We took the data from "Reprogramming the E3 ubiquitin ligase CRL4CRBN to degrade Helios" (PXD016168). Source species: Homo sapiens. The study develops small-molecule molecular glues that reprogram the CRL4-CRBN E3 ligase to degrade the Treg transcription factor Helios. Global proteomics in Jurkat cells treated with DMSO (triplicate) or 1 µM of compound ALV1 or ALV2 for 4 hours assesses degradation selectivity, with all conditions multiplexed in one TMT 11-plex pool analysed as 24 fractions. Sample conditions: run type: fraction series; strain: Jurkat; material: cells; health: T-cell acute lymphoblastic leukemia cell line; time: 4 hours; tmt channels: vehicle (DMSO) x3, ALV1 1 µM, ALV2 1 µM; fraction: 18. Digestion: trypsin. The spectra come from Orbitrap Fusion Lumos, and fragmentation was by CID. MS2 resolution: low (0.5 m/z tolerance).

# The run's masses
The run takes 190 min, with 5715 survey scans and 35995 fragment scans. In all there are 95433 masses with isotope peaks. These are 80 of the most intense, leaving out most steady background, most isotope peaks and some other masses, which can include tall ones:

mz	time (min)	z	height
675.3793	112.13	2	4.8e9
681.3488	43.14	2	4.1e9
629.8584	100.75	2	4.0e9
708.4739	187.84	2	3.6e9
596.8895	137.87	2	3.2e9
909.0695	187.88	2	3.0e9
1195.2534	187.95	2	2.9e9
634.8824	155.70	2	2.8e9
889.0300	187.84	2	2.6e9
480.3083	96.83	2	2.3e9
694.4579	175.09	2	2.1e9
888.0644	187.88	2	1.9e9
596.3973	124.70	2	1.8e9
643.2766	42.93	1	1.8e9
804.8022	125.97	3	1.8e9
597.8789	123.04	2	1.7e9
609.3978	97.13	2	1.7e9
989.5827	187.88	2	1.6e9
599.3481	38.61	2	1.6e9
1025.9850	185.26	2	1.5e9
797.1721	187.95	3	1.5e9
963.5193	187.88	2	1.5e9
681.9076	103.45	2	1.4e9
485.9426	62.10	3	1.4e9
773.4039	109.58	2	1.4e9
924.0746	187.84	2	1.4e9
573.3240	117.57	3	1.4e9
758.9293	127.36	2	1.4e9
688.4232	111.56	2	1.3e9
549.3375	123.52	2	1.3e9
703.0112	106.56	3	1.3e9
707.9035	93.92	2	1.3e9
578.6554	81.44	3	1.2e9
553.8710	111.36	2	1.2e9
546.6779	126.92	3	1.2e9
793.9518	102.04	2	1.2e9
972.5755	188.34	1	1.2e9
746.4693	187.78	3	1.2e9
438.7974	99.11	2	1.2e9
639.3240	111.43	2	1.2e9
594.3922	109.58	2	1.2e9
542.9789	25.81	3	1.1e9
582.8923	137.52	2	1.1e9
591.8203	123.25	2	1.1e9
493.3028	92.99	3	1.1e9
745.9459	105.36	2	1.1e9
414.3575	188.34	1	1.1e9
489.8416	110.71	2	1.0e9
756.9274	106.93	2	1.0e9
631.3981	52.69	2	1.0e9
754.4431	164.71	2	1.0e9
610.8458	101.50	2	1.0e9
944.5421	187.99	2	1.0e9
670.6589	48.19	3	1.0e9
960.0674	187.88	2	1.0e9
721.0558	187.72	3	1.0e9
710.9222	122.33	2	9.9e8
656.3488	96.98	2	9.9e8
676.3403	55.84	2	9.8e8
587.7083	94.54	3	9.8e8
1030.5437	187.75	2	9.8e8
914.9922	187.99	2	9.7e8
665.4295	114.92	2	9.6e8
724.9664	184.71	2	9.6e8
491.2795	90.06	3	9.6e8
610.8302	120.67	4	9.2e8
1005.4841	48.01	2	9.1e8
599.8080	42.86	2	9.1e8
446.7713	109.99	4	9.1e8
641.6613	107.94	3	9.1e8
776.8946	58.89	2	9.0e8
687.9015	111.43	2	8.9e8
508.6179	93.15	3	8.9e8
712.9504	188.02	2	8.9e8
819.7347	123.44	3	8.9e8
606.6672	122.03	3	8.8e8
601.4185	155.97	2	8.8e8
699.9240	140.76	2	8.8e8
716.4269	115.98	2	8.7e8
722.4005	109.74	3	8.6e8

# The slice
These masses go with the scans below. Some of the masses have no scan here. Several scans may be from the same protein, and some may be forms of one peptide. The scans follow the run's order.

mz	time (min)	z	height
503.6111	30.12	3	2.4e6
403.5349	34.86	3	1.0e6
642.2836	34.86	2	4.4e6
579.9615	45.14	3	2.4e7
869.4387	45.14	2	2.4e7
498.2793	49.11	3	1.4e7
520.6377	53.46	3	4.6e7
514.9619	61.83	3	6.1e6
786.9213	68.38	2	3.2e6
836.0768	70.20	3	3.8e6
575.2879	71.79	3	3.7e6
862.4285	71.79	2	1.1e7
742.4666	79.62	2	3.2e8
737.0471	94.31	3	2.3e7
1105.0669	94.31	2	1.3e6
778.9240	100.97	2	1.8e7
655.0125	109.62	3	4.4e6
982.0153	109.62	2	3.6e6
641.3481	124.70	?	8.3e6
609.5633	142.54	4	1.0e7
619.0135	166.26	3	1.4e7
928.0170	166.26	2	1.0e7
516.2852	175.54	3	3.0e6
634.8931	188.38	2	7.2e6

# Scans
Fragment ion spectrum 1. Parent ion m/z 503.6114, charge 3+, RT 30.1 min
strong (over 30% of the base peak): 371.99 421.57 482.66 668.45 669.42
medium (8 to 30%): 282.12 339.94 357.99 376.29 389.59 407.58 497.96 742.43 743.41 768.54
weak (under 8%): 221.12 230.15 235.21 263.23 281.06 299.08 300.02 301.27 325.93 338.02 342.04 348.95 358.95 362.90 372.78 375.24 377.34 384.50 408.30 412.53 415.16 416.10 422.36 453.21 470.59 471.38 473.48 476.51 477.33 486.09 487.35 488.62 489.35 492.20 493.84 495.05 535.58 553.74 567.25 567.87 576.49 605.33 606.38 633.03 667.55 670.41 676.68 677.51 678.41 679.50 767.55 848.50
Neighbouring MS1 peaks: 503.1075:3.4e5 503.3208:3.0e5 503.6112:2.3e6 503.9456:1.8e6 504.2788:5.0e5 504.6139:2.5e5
Fragment ions:
y1 +K(tmt) 376.29
y3 +YE 668.45
y4 +V 767.55
y4(2+) 384.50
b3 +(tmt)-VM(ox)E 605.33
b4 +H 742.43
b4(2+) 371.99
b5(2+) +V 421.57
y2-H2O 487.35
precursor-H2O(3+) 497.96
y1+i 377.34
b3+i 606.38
Putative peptide: (tmt)-VM(ox)EHVYEK(tmt)
Est. probability: 0.90
Source protein: WD repeat-containing protein 48 (WDR48, Q8TAF3)

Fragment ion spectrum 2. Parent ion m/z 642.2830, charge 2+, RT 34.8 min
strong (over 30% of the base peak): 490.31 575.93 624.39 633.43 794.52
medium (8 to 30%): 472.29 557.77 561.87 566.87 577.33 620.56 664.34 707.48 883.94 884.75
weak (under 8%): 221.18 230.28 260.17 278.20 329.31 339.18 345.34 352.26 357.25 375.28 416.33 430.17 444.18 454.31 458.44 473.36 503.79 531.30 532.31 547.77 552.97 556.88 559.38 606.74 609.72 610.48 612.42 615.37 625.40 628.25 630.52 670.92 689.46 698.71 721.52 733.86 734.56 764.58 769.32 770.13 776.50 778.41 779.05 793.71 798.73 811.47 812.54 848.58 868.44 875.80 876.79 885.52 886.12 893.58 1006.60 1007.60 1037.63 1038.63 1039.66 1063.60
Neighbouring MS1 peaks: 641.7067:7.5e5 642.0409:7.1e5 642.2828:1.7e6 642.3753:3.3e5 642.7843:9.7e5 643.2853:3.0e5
Fragment ions:
y5 490.31
y6 +S 577.33
y7 +S 664.34
y8 +F 811.47
b4 620.56
b5 +S 707.48
b6 +S 794.52
b8 +PD 1006.60
b9 +G 1063.60
y5-H2O 472.29
y6-H2O 559.38
b6-H2O 776.50
precursor-H2O(2+) 633.43
y8+i 812.54
b8+i 1007.60
Putative peptide: (tmt)-DAGFSSPDGSD
Est. probability: 0.99
Source protein: WD repeat-containing protein 48 (WDR48, Q8TAF3)

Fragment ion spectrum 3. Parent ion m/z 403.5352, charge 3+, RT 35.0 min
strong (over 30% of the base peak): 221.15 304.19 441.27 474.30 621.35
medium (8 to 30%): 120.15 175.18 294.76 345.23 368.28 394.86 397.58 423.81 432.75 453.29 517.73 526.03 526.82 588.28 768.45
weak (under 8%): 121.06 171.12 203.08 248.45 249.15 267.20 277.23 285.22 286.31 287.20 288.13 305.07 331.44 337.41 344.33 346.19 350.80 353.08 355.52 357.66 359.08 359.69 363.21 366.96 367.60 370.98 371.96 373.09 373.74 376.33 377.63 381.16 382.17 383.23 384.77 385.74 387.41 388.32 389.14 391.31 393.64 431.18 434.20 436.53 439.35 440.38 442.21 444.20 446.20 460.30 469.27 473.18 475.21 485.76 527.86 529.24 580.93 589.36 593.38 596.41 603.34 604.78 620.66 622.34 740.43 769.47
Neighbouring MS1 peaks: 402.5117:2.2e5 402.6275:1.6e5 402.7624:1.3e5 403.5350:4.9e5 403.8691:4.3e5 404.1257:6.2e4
Fragment ions:
y1 +R 175.18
y2 +E 304.19
y3 +H 441.27
y3(2+) 221.15
y4 +F 588.28
y4(2+) 294.76
y5(2+) +F 368.28
y6(2+) +E 432.75
b1 +(tmt)-D 345.23
b2 +E 474.30
b3 +F 621.35
b4 +F 768.45
b5(2+) +H 453.29
b6(2+) +E 517.73
y6-H2O(2+) 423.81
a3 593.38
precursor-H2O(3+) 397.58
F immonium 120.15
y3+i 442.21
b2+i 475.21
y4+i 589.36
b3+i 622.34
b4+i 769.47
Putative peptide: (tmt)-DEFFHER
Est. probability: 0.99
Source protein: GRIP and coiled-coil domain-containing protein 2 (GCC2, Q8IWJ2)

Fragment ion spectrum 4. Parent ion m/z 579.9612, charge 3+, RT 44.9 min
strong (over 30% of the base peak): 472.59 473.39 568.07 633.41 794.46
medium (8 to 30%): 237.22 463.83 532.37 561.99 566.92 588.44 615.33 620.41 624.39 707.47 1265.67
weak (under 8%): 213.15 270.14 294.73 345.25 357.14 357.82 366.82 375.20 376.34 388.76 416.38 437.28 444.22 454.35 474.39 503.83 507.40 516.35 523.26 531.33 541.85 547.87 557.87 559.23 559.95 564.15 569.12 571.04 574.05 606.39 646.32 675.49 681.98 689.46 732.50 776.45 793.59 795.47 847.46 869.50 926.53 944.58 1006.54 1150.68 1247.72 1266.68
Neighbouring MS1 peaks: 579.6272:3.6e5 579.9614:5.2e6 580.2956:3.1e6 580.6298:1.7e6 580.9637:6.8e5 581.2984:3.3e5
Compared with scan 2, the neutral mass is about 454.31 Da heavier. Recurring here: that scan's b4, b5, b6 and b8. Moved by the same mass: scan 2's y5 to 944.58 (y7 here).
Fragment ions:
y1 +K(tmt) 376.34
y2 +P 473.39
y3 +D 588.44
y3(2+) 294.73
y4 +S 675.49
y5 +G 732.50
y6 +D 847.46
y7 +P 944.58
y7(2+) 472.59
y8(2+) +S 516.35
y9(2+) +S 559.95
b1 +(tmt)-D 345.25
b4 +AGF 620.41
b5 +S 707.47
b6 +S 794.46
b8 +PD 1006.54
b9(2+) +G 532.37
y7-H2O(2+) 463.83
b6-H2O 776.45
b6-H2O(2+) 388.76
b10-H2O(2+) 566.92
y2(2+) or b3(2+) 237.22
b11-H2O(2+) or y10-H2O(2+) 624.39
y10(2+) or b11(2+) 633.41
y10 or b11 1265.67
y2+i 474.39
b6+i 795.47
Putative peptide: (tmt)-DAGFSSPDGSDPK(tmt)
Est. probability: 0.99
Source protein: WD repeat-containing protein 48 (WDR48, Q8TAF3)

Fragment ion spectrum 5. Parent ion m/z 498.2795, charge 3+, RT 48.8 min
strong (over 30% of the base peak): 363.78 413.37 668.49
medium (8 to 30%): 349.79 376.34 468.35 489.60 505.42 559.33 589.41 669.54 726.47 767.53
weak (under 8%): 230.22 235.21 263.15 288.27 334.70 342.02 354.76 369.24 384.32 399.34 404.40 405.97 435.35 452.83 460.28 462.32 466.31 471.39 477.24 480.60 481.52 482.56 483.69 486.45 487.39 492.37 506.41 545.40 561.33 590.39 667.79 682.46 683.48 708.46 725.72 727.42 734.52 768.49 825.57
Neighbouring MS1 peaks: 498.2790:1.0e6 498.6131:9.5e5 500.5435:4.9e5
Relative to scan 1, this peptide measures about 16.00 Da lighter. Recurring here: scan 1's y1, y3, y4 and y4(2+). Shifted by that mass, divided by the ion's charge: scan 1's b3 to 589.41, b4 to 726.47, b4(2+) to 363.78, b5(2+) to 413.37.
Fragment ions:
y1 +K(tmt) 376.34
y2 +E 505.42
y3 +Y 668.49
y4 +V 767.53
y4(2+) 384.32
y5(2+) +H 452.83
b3 +(tmt)-VME 589.41
b4 +H 726.47
b4(2+) 363.78
b5 +V 825.57
b5(2+) 413.37
b7(2+) +YE 559.33
y2-H2O 487.39
b4-H2O 708.46
precursor-H2O(3+) 492.37
y2+i 506.41
b3+i 590.39
y3+i 669.54
b4+i 727.42
y4+i 768.49
Putative peptide: (tmt)-VMEHVYEK(tmt)
Est. probability: 0.99
Source protein: WD repeat-containing protein 48 (WDR48, Q8TAF3)

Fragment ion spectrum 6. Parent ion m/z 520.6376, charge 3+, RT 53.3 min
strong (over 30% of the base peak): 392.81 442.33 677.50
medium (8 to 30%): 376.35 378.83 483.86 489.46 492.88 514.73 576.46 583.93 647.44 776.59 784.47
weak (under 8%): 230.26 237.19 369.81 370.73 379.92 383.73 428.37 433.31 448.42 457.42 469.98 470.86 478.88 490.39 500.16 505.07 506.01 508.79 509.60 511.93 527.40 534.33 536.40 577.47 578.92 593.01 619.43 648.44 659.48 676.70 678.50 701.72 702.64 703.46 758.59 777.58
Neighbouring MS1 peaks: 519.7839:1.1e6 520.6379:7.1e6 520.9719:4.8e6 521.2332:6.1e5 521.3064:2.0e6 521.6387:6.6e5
Fragment ions:
y1 +K(tmt) 376.35
y2 +I 489.46
y3 +S 576.46
y4 +T 677.50
y5 +V 776.59
y6(2+) +H 457.42
b4 647.44
b5 +H 784.47
b5(2+) 392.81
b6(2+) +V 442.33
b7(2+) +T 492.88
b8(2+) +S 536.40
b9(2+) +I 593.01
y7-H2O(2+) 505.07
b7-H2O(2+) 483.86
b8-H2O(2+) 527.40
b9-H2O(2+) 583.93
a4 619.43
precursor-H2O(3+) 514.73
y2+i 490.39
y3+i 577.47
b4+i 648.44
y4+i 678.50
y5+i 777.58
Putative peptide: (tmt)-SC(cam)GLHVTSIK(tmt)
Est. probability: 0.99
Source protein: CTP synthase 1 (CTPS1, P17812)

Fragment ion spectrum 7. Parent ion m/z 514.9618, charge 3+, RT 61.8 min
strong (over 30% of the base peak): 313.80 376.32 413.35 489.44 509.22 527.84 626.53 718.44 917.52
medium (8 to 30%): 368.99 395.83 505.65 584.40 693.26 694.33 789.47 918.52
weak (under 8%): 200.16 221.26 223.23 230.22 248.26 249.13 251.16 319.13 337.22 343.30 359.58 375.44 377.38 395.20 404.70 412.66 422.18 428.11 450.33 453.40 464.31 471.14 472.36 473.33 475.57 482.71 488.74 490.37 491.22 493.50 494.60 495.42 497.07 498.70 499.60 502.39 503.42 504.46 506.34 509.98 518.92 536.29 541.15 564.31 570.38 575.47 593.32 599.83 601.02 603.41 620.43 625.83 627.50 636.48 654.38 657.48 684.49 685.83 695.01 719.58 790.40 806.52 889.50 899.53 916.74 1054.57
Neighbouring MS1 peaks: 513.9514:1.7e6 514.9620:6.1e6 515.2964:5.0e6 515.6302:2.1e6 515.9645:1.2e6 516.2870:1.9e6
Fragment ions:
y1 +K(tmt) 376.32
y2 +I 489.44
y3 +H 626.53
y3(2+) 313.80
y5(2+) +AQ 413.35
y7(2+) +MD 536.29
b3 +(tmt)-LEM 603.41
b4 +D 718.44
b5 +A 789.47
b6 +Q 917.52
b7(2+) +H 527.84
b8(2+) +I 584.40
y4-H2O(2+) 368.99
b6-H2O(2+) 450.33
precursor-H2O(3+) 509.22
y1+i 377.38
y2+i 490.37
y3+i 627.50
b4+i 719.58
b5+i 790.40
b6+i 918.52
Putative peptide: (tmt)-LEMDAQHIK(tmt)
Est. probability: 0.99
Source protein: GRIP and coiled-coil domain-containing protein 2 (GCC2, Q8IWJ2)

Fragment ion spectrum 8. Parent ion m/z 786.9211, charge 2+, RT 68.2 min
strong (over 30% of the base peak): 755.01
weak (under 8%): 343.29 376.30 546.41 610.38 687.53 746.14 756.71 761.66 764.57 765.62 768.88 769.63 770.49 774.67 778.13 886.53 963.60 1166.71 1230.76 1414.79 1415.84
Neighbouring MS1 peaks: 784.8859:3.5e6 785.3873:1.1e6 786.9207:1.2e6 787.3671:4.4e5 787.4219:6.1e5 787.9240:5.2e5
Fragment ions:
y1 +K(tmt) 376.30
y3 +SM(ox) 610.38
y8 1230.76
b1 +(tmt)-I 343.29
b4 +SQE 687.53
b6 +FE 963.60
precursor-H2O(2+) 778.13
Putative peptide: (tmt)-ISQEFESM(ox)K(tmt)
Est. probability: 0.90
Source protein: GRIP and coiled-coil domain-containing protein 2 (GCC2, Q8IWJ2)

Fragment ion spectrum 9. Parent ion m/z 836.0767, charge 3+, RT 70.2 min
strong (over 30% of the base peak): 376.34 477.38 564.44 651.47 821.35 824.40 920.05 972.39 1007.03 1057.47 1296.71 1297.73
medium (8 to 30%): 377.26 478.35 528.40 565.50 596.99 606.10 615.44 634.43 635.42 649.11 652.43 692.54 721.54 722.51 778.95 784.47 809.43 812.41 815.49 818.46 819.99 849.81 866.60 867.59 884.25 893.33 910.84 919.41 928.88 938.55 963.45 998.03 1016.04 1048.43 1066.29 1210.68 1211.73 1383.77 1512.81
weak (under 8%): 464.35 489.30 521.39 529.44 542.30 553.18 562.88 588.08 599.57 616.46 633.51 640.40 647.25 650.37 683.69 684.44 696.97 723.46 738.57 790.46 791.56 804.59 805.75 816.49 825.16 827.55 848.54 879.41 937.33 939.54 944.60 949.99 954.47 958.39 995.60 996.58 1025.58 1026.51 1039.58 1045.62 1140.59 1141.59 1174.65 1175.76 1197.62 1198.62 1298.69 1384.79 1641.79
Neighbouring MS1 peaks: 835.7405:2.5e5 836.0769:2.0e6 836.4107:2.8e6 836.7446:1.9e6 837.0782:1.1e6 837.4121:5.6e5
Fragment ions:
y1 +K(tmt) 376.34
y2 +T 477.38
y3 +S 564.44
y4 +S 651.47
y5 +A 722.51
y6 +S 809.43
y7 +G 866.60
y8 +E 995.60
y10 +SQ 1210.68
y10(2+) 606.10
b2 +(tmt)-FS 464.35
b3 +G 521.39
b4 +I 634.43
b5 +S 721.54
b7 +GC(cam) 938.55
b8 +S 1025.58
b9 +D 1140.59
b10 +G 1197.62
b10(2+) 599.57
b11 +V 1296.71
b11(2+) 649.11
b12 +S 1383.77
b12(2+) 692.54
b14(2+) +QE 821.35
b15(2+) +G 849.81
b18(2+) +SAS 972.39
b20(2+) +ST 1066.29
y4-H2O 633.51
y6-H2O 791.56
y7-H2O 848.54
y10-H2O(2+) 596.99
b17-H2O(2+) 919.41
b16(2+) or y16(2+) 893.33
y2+i 478.35
y3+i 565.50
b4+i 635.42
y4+i 652.43
y5+i 723.46
y7+i 867.59
b7+i 939.54
y8+i 996.58
b9+i 1141.59
b10+i 1198.62
b12+i 1384.79
Putative peptide: (tmt)-FSGISGC(cam)SDGVSQEGSASSTK(tmt)
Est. probability: 0.99
Source protein: Rapamycin-insensitive companion of mTOR (RICTOR, Q6R327)

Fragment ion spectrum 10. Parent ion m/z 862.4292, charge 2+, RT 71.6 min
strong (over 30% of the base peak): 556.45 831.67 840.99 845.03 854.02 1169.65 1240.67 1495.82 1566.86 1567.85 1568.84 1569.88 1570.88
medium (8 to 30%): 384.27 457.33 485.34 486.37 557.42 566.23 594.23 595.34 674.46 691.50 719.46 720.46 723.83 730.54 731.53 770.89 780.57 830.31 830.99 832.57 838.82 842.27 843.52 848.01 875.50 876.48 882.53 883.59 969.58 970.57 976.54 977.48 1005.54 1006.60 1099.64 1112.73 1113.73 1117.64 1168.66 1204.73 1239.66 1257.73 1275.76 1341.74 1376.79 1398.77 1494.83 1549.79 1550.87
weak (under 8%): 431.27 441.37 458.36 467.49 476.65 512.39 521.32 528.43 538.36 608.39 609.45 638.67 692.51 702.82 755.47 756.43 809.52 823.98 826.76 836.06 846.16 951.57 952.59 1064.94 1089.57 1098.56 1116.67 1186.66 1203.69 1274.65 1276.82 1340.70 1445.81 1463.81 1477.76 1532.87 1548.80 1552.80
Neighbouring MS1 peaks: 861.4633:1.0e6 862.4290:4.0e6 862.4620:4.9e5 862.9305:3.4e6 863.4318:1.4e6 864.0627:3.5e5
Fragment ions:
y5 521.32
y6 +S 608.39
y7 +F 755.47
y8 +S 842.27
y9 +Y 1005.54
y10 +Y 1168.66
y11 +A 1239.66
y12 +T 1340.70
b2 +(tmt)-PG 384.27
b3 +T 485.34
b4 +A 556.45
b5 +Y 719.46
b6 +Y 882.53
b7 +S 969.58
b8 +F 1116.67
b9 +S 1203.69
b10 +A 1274.65
b13 +TSS 1549.79
b3-H2O 467.49
b4-H2O 538.36
b7-H2O 951.57
b8-H2O 1098.56
a3 457.33
a4 528.43
a5 691.50
b3+i 486.37
b13+i 1550.87
Putative peptide: (tmt)-PGTAYYSFSATSSR
Est. probability: 0.99
Source protein: Transcription factor 12 (TCF12, Q99081)

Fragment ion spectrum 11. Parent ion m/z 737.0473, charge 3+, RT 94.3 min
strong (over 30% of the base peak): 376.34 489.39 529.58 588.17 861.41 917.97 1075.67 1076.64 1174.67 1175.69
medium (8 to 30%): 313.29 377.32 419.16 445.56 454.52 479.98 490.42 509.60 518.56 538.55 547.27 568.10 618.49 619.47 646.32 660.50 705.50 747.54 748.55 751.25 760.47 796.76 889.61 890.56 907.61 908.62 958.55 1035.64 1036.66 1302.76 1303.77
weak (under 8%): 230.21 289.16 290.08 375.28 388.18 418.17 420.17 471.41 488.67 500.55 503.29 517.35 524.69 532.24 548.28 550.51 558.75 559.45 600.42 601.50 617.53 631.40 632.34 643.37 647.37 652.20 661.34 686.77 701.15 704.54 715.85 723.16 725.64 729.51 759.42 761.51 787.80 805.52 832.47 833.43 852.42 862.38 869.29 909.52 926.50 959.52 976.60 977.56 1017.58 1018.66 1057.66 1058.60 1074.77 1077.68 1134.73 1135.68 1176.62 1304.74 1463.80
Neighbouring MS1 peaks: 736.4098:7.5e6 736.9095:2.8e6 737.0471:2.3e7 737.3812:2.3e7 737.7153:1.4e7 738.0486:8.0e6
Fragment ions:
y1 +K(tmt) 376.34
y2 +L 489.39
y3 +E 618.49
y4 +E 747.54
y5 +C(cam) 907.61
y5(2+) 454.52
y6 +Q 1035.64
y6(2+) 518.56
y7 +V 1134.73
y7(2+) 568.10
y8(2+) +V 617.53
y10(2+) +ES 725.64
b2 +(tmt)-C(cam)L 503.29
b3 +Q 631.40
b4 +E 760.47
b5 +E 889.61
b6 +S 976.60
b7 +V 1075.67
b7(2+) 538.55
b8 +V 1174.67
b8(2+) 588.17
b9 +Q 1302.76
b11(2+) +C(cam)E 796.76
y2-H2O 471.41
y4-H2O 729.51
y6-H2O 1017.58
y9-NH3 1303.77
b6-H2O 958.55
b7-NH3 1058.60
b7-H2O(2+) 529.58
y1+i 377.32
y2+i 490.42
y3+i 619.47
b3+i 632.34
y4+i 748.55
b4+i 761.51
b6+i 977.56
y6+i 1036.66
y7+i 1135.68
y9-NH3+i 1304.74
Putative peptide: (tmt)-C(cam)LQEESVVQC(cam)EELK(tmt)
Est. probability: 0.99
Source protein: GRIP and coiled-coil domain-containing protein 2 (GCC2, Q8IWJ2)

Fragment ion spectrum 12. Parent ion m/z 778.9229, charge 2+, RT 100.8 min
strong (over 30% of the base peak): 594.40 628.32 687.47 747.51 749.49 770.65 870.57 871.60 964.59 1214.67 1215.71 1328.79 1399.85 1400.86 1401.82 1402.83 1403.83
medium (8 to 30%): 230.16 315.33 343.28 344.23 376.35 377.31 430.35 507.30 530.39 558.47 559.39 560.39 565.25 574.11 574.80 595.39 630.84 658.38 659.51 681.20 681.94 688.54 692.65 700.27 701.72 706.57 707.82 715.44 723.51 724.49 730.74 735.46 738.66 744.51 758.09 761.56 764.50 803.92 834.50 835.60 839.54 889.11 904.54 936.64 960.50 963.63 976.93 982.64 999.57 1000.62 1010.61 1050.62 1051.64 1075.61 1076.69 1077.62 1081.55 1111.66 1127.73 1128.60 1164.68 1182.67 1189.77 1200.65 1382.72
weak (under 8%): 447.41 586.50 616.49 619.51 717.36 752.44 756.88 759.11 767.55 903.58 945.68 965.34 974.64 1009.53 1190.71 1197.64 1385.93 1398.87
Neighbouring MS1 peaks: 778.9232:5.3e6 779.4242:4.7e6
Compared with scan 8, the neutral mass is about 16.00 Da lighter. The peaks in common include that scan's b1, b4, b6 and y1. Moved by the same mass: that scan's y3 to 594.40, y8 to 1214.67.
Fragment ions:
y1 +K(tmt) 376.35
y2 +M 507.30
y3 +S 594.40
y4 +E 723.51
y5 +F 870.57
y6 +E 999.57
y7 +Q 1127.73
y8 +S 1214.67
b1 +(tmt)-I 343.28
b2 +S 430.35
b3 +Q 558.47
b4 +E 687.47
b5 +F 834.50
b6 +E 963.63
b7 +S 1050.62
y8-NH3 1197.64
b6-H2O 945.68
b8-NH3 1164.68
a1 315.33
a3 530.39
a4 659.51
y1+i 377.31
Putative peptide: (tmt)-ISQEFESMK(tmt)
Est. probability: 0.99
Source protein: GRIP and coiled-coil domain-containing protein 2 (GCC2, Q8IWJ2)

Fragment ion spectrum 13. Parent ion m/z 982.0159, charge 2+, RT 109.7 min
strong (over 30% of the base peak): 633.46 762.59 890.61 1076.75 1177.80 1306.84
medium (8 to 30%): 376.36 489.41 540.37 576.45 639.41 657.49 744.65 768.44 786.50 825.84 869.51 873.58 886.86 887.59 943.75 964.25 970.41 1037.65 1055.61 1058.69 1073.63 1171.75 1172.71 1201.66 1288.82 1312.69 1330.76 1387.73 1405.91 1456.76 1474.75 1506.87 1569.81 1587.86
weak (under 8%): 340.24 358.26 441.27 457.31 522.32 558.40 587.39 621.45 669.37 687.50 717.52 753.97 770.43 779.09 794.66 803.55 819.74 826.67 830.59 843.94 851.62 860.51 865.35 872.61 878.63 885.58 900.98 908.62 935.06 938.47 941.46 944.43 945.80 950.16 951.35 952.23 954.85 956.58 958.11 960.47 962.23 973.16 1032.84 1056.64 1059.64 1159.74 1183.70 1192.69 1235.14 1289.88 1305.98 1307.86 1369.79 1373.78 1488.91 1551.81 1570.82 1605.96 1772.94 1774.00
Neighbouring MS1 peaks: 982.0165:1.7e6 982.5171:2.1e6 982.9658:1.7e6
Fragment ions:
y1 +K(tmt) 376.36
y2 +L 489.41
y3 +S 576.45
y4 +G 633.46
y5 +E 762.59
y6 +Q 890.61
y7 +W 1076.75
y8 +T 1177.80
y9 +E 1306.84
y10 +V 1405.91
y11 +T 1506.87
y12 +V 1605.96
y12(2+) 803.55
b3 +EEV 358.26
b4 +V 457.31
b5 +T 558.40
b6 +V 657.49
b7 +E 786.50
b8 +T 887.59
b9 +W 1073.63
b10 +Q 1201.66
b11 +E 1330.76
b12 +G 1387.73
b13 +S 1474.75
b14 +L 1587.86
y5-H2O 744.65
y6-H2O 872.61
y6-NH3 873.58
y7-H2O 1058.69
y8-H2O 1159.74
y9-H2O 1288.82
y11-H2O 1488.91
b3-H2O 340.24
b5-H2O 540.37
b6-H2O 639.41
b7-H2O 768.44
b8-H2O 869.51
b9-H2O 1055.61
b10-H2O 1183.70
b11-H2O 1312.69
b12-H2O 1369.79
b13-H2O 1456.76
b14-H2O 1569.81
precursor-H2O(2+) 973.16
b9-H2O+i 1056.64
y9-H2O+i 1289.88
y9+i 1307.86
Putative peptide: EEVVTVETWQEGSLK(tmt)
Est. probability: 0.99
Source protein: Glutathione S-transferase P (GSTP1, P09211)

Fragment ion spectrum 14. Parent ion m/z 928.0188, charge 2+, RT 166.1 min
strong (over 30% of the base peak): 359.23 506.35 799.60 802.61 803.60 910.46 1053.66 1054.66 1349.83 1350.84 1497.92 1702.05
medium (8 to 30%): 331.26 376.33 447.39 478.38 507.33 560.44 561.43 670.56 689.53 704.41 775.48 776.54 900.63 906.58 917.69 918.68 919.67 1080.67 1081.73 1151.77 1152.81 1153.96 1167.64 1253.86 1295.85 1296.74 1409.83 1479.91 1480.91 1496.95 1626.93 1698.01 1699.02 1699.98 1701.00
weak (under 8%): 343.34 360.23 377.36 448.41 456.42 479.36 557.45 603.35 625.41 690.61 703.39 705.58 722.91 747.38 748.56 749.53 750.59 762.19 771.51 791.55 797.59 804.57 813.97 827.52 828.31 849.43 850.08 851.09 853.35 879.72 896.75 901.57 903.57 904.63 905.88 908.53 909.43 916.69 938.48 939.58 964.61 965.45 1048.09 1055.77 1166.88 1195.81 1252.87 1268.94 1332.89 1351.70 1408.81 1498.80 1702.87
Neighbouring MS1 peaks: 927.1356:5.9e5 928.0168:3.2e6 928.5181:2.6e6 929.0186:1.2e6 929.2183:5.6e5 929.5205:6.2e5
Fragment ions:
y1 +K(tmt) 376.33
y2 +A 447.39
y3 +I 560.44
y4 +E 689.53
y5 +L 802.61
y6 +D 917.69
y7 +Y 1080.67
y8 +A 1151.77
y9 +T 1252.87
y10 +P 1349.83
y11 +F 1496.95
b1 +(tmt)-E 359.23
b2 +F 506.35
b3 +P 603.35
b4 +T 704.41
b5 +A 775.48
b6 +Y 938.48
b7 +D 1053.66
b10 +LEI 1408.81
b11 +A 1479.91
y6-NH3 900.63
a1 331.26
a2 478.38
b1+i 360.23
y1+i 377.36
y2+i 448.41
b2+i 507.33
y3+i 561.43
y6-NH3+i 901.57
Putative peptide: (tmt)-EFPTAYDLEIAK(tmt)
Est. probability: 0.99
Source protein: Protein THEMIS (THEMIS, Q8N1K5)

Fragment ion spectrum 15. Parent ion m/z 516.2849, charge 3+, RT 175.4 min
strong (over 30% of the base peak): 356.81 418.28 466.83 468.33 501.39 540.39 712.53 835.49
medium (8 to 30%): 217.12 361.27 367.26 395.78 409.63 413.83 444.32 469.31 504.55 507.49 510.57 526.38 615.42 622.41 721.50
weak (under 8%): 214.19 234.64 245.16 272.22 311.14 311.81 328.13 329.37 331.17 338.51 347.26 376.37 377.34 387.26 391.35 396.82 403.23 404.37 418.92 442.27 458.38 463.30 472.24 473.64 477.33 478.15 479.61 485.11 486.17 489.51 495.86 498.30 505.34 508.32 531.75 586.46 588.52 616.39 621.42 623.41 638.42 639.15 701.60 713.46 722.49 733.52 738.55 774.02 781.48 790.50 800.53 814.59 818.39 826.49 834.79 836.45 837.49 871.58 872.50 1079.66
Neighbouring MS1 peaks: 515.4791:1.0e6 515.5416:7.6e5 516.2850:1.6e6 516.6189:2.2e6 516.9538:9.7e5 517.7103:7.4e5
Fragment ions:
y2 +PR 272.22
y4 +PV 468.33
y5 +F 615.42
y6 +P 712.53
y6(2+) 356.81
y7 +N 826.49
y7(2+) 413.83
y8(2+) +V 463.30
b3 +(tmt)-FMN 622.41
b4 +V 721.50
b4(2+) 361.27
b5 +N 835.49
b5(2+) 418.28
b6(2+) +P 466.83
b7 +F 1079.66
b7(2+) 540.39
b9(2+) +PV 638.42
precursor-H2O(3+) 510.57
y4+i 469.31
y5+i 616.39
b3+i 623.41
y6+i 713.46
b4+i 722.49
b5+i 836.45
Putative peptide: (tmt)-FMNVNPFPVPR
Est. probability: 0.99
Source protein: Evolutionarily conserved signaling intermediate in Toll pathway, mitochondrial (ECSIT, Q9BQ95)

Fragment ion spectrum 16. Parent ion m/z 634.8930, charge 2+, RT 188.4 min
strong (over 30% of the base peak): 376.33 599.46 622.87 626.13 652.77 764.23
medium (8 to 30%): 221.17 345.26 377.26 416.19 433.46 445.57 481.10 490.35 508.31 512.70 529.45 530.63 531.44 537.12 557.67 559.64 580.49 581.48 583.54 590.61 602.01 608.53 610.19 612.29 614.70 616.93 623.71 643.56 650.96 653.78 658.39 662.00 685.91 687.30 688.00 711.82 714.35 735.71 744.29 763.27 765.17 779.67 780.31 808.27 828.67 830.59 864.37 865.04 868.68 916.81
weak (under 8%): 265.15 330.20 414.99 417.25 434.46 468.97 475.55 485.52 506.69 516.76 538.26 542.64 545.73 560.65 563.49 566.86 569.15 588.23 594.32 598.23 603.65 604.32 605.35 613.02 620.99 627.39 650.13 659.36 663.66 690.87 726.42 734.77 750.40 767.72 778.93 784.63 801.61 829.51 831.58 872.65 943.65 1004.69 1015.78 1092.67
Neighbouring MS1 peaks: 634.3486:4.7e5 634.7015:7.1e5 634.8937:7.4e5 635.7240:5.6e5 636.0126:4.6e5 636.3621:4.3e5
Fragment ions: -
Putative peptide: none found

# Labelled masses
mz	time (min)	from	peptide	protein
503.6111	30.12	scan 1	(tmt)-VM(ox)EHVYEK(tmt)	WDR48
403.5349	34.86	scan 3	(tmt)-DEFFHER	GCC2
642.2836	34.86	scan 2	(tmt)-DAGFSSPDGSD	WDR48
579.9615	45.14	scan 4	(tmt)-DAGFSSPDGSDPK(tmt)	WDR48
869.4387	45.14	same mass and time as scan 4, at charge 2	(tmt)-DAGFSSPDGSDPK(tmt)	WDR48
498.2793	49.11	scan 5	(tmt)-VMEHVYEK(tmt)	WDR48
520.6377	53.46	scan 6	(tmt)-SC(cam)GLHVTSIK(tmt)	CTPS1
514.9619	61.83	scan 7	(tmt)-LEMDAQHIK(tmt)	GCC2
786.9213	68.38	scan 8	(tmt)-ISQEFESM(ox)K(tmt)	GCC2
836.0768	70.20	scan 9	(tmt)-FSGISGC(cam)SDGVSQEGSASSTK(tmt)	RICTOR
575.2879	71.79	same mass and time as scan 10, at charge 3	(tmt)-PGTAYYSFSATSSR	TCF12
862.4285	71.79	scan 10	(tmt)-PGTAYYSFSATSSR	TCF12
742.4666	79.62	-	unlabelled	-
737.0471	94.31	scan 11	(tmt)-C(cam)LQEESVVQC(cam)EELK(tmt)	GCC2
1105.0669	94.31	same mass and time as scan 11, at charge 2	(tmt)-C(cam)LQEESVVQC(cam)EELK(tmt)	GCC2
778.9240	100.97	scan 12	(tmt)-ISQEFESMK(tmt)	GCC2
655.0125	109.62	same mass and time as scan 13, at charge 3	EEVVTVETWQEGSLK(tmt)	GSTP1
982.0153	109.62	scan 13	EEVVTVETWQEGSLK(tmt)	GSTP1
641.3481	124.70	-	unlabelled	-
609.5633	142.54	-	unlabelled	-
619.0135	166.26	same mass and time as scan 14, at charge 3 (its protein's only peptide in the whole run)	(tmt)-EFPTAYDLEIAK(tmt)	THEMIS (rests on one peptide)
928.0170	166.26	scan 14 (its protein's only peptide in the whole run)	(tmt)-EFPTAYDLEIAK(tmt)	THEMIS (rests on one peptide)
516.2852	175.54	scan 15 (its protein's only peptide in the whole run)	(tmt)-FMNVNPFPVPR	ECSIT (rests on one peptide)
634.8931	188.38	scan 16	unlabelled	-

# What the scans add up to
- Scans 1, 2, 4 and 5: 3 peptides of WD repeat-containing protein 48 (WDR48, Q8TAF3). These scans cover residues 447-459 and 596-603 of its 677 residues.
- Scans 3, 7, 8, 11 and 12: 4 peptides of GRIP and coiled-coil domain-containing protein 2 (GCC2, Q8IWJ2). These scans cover residues 365-380, 501-509 and 817-830 of its 1684 residues.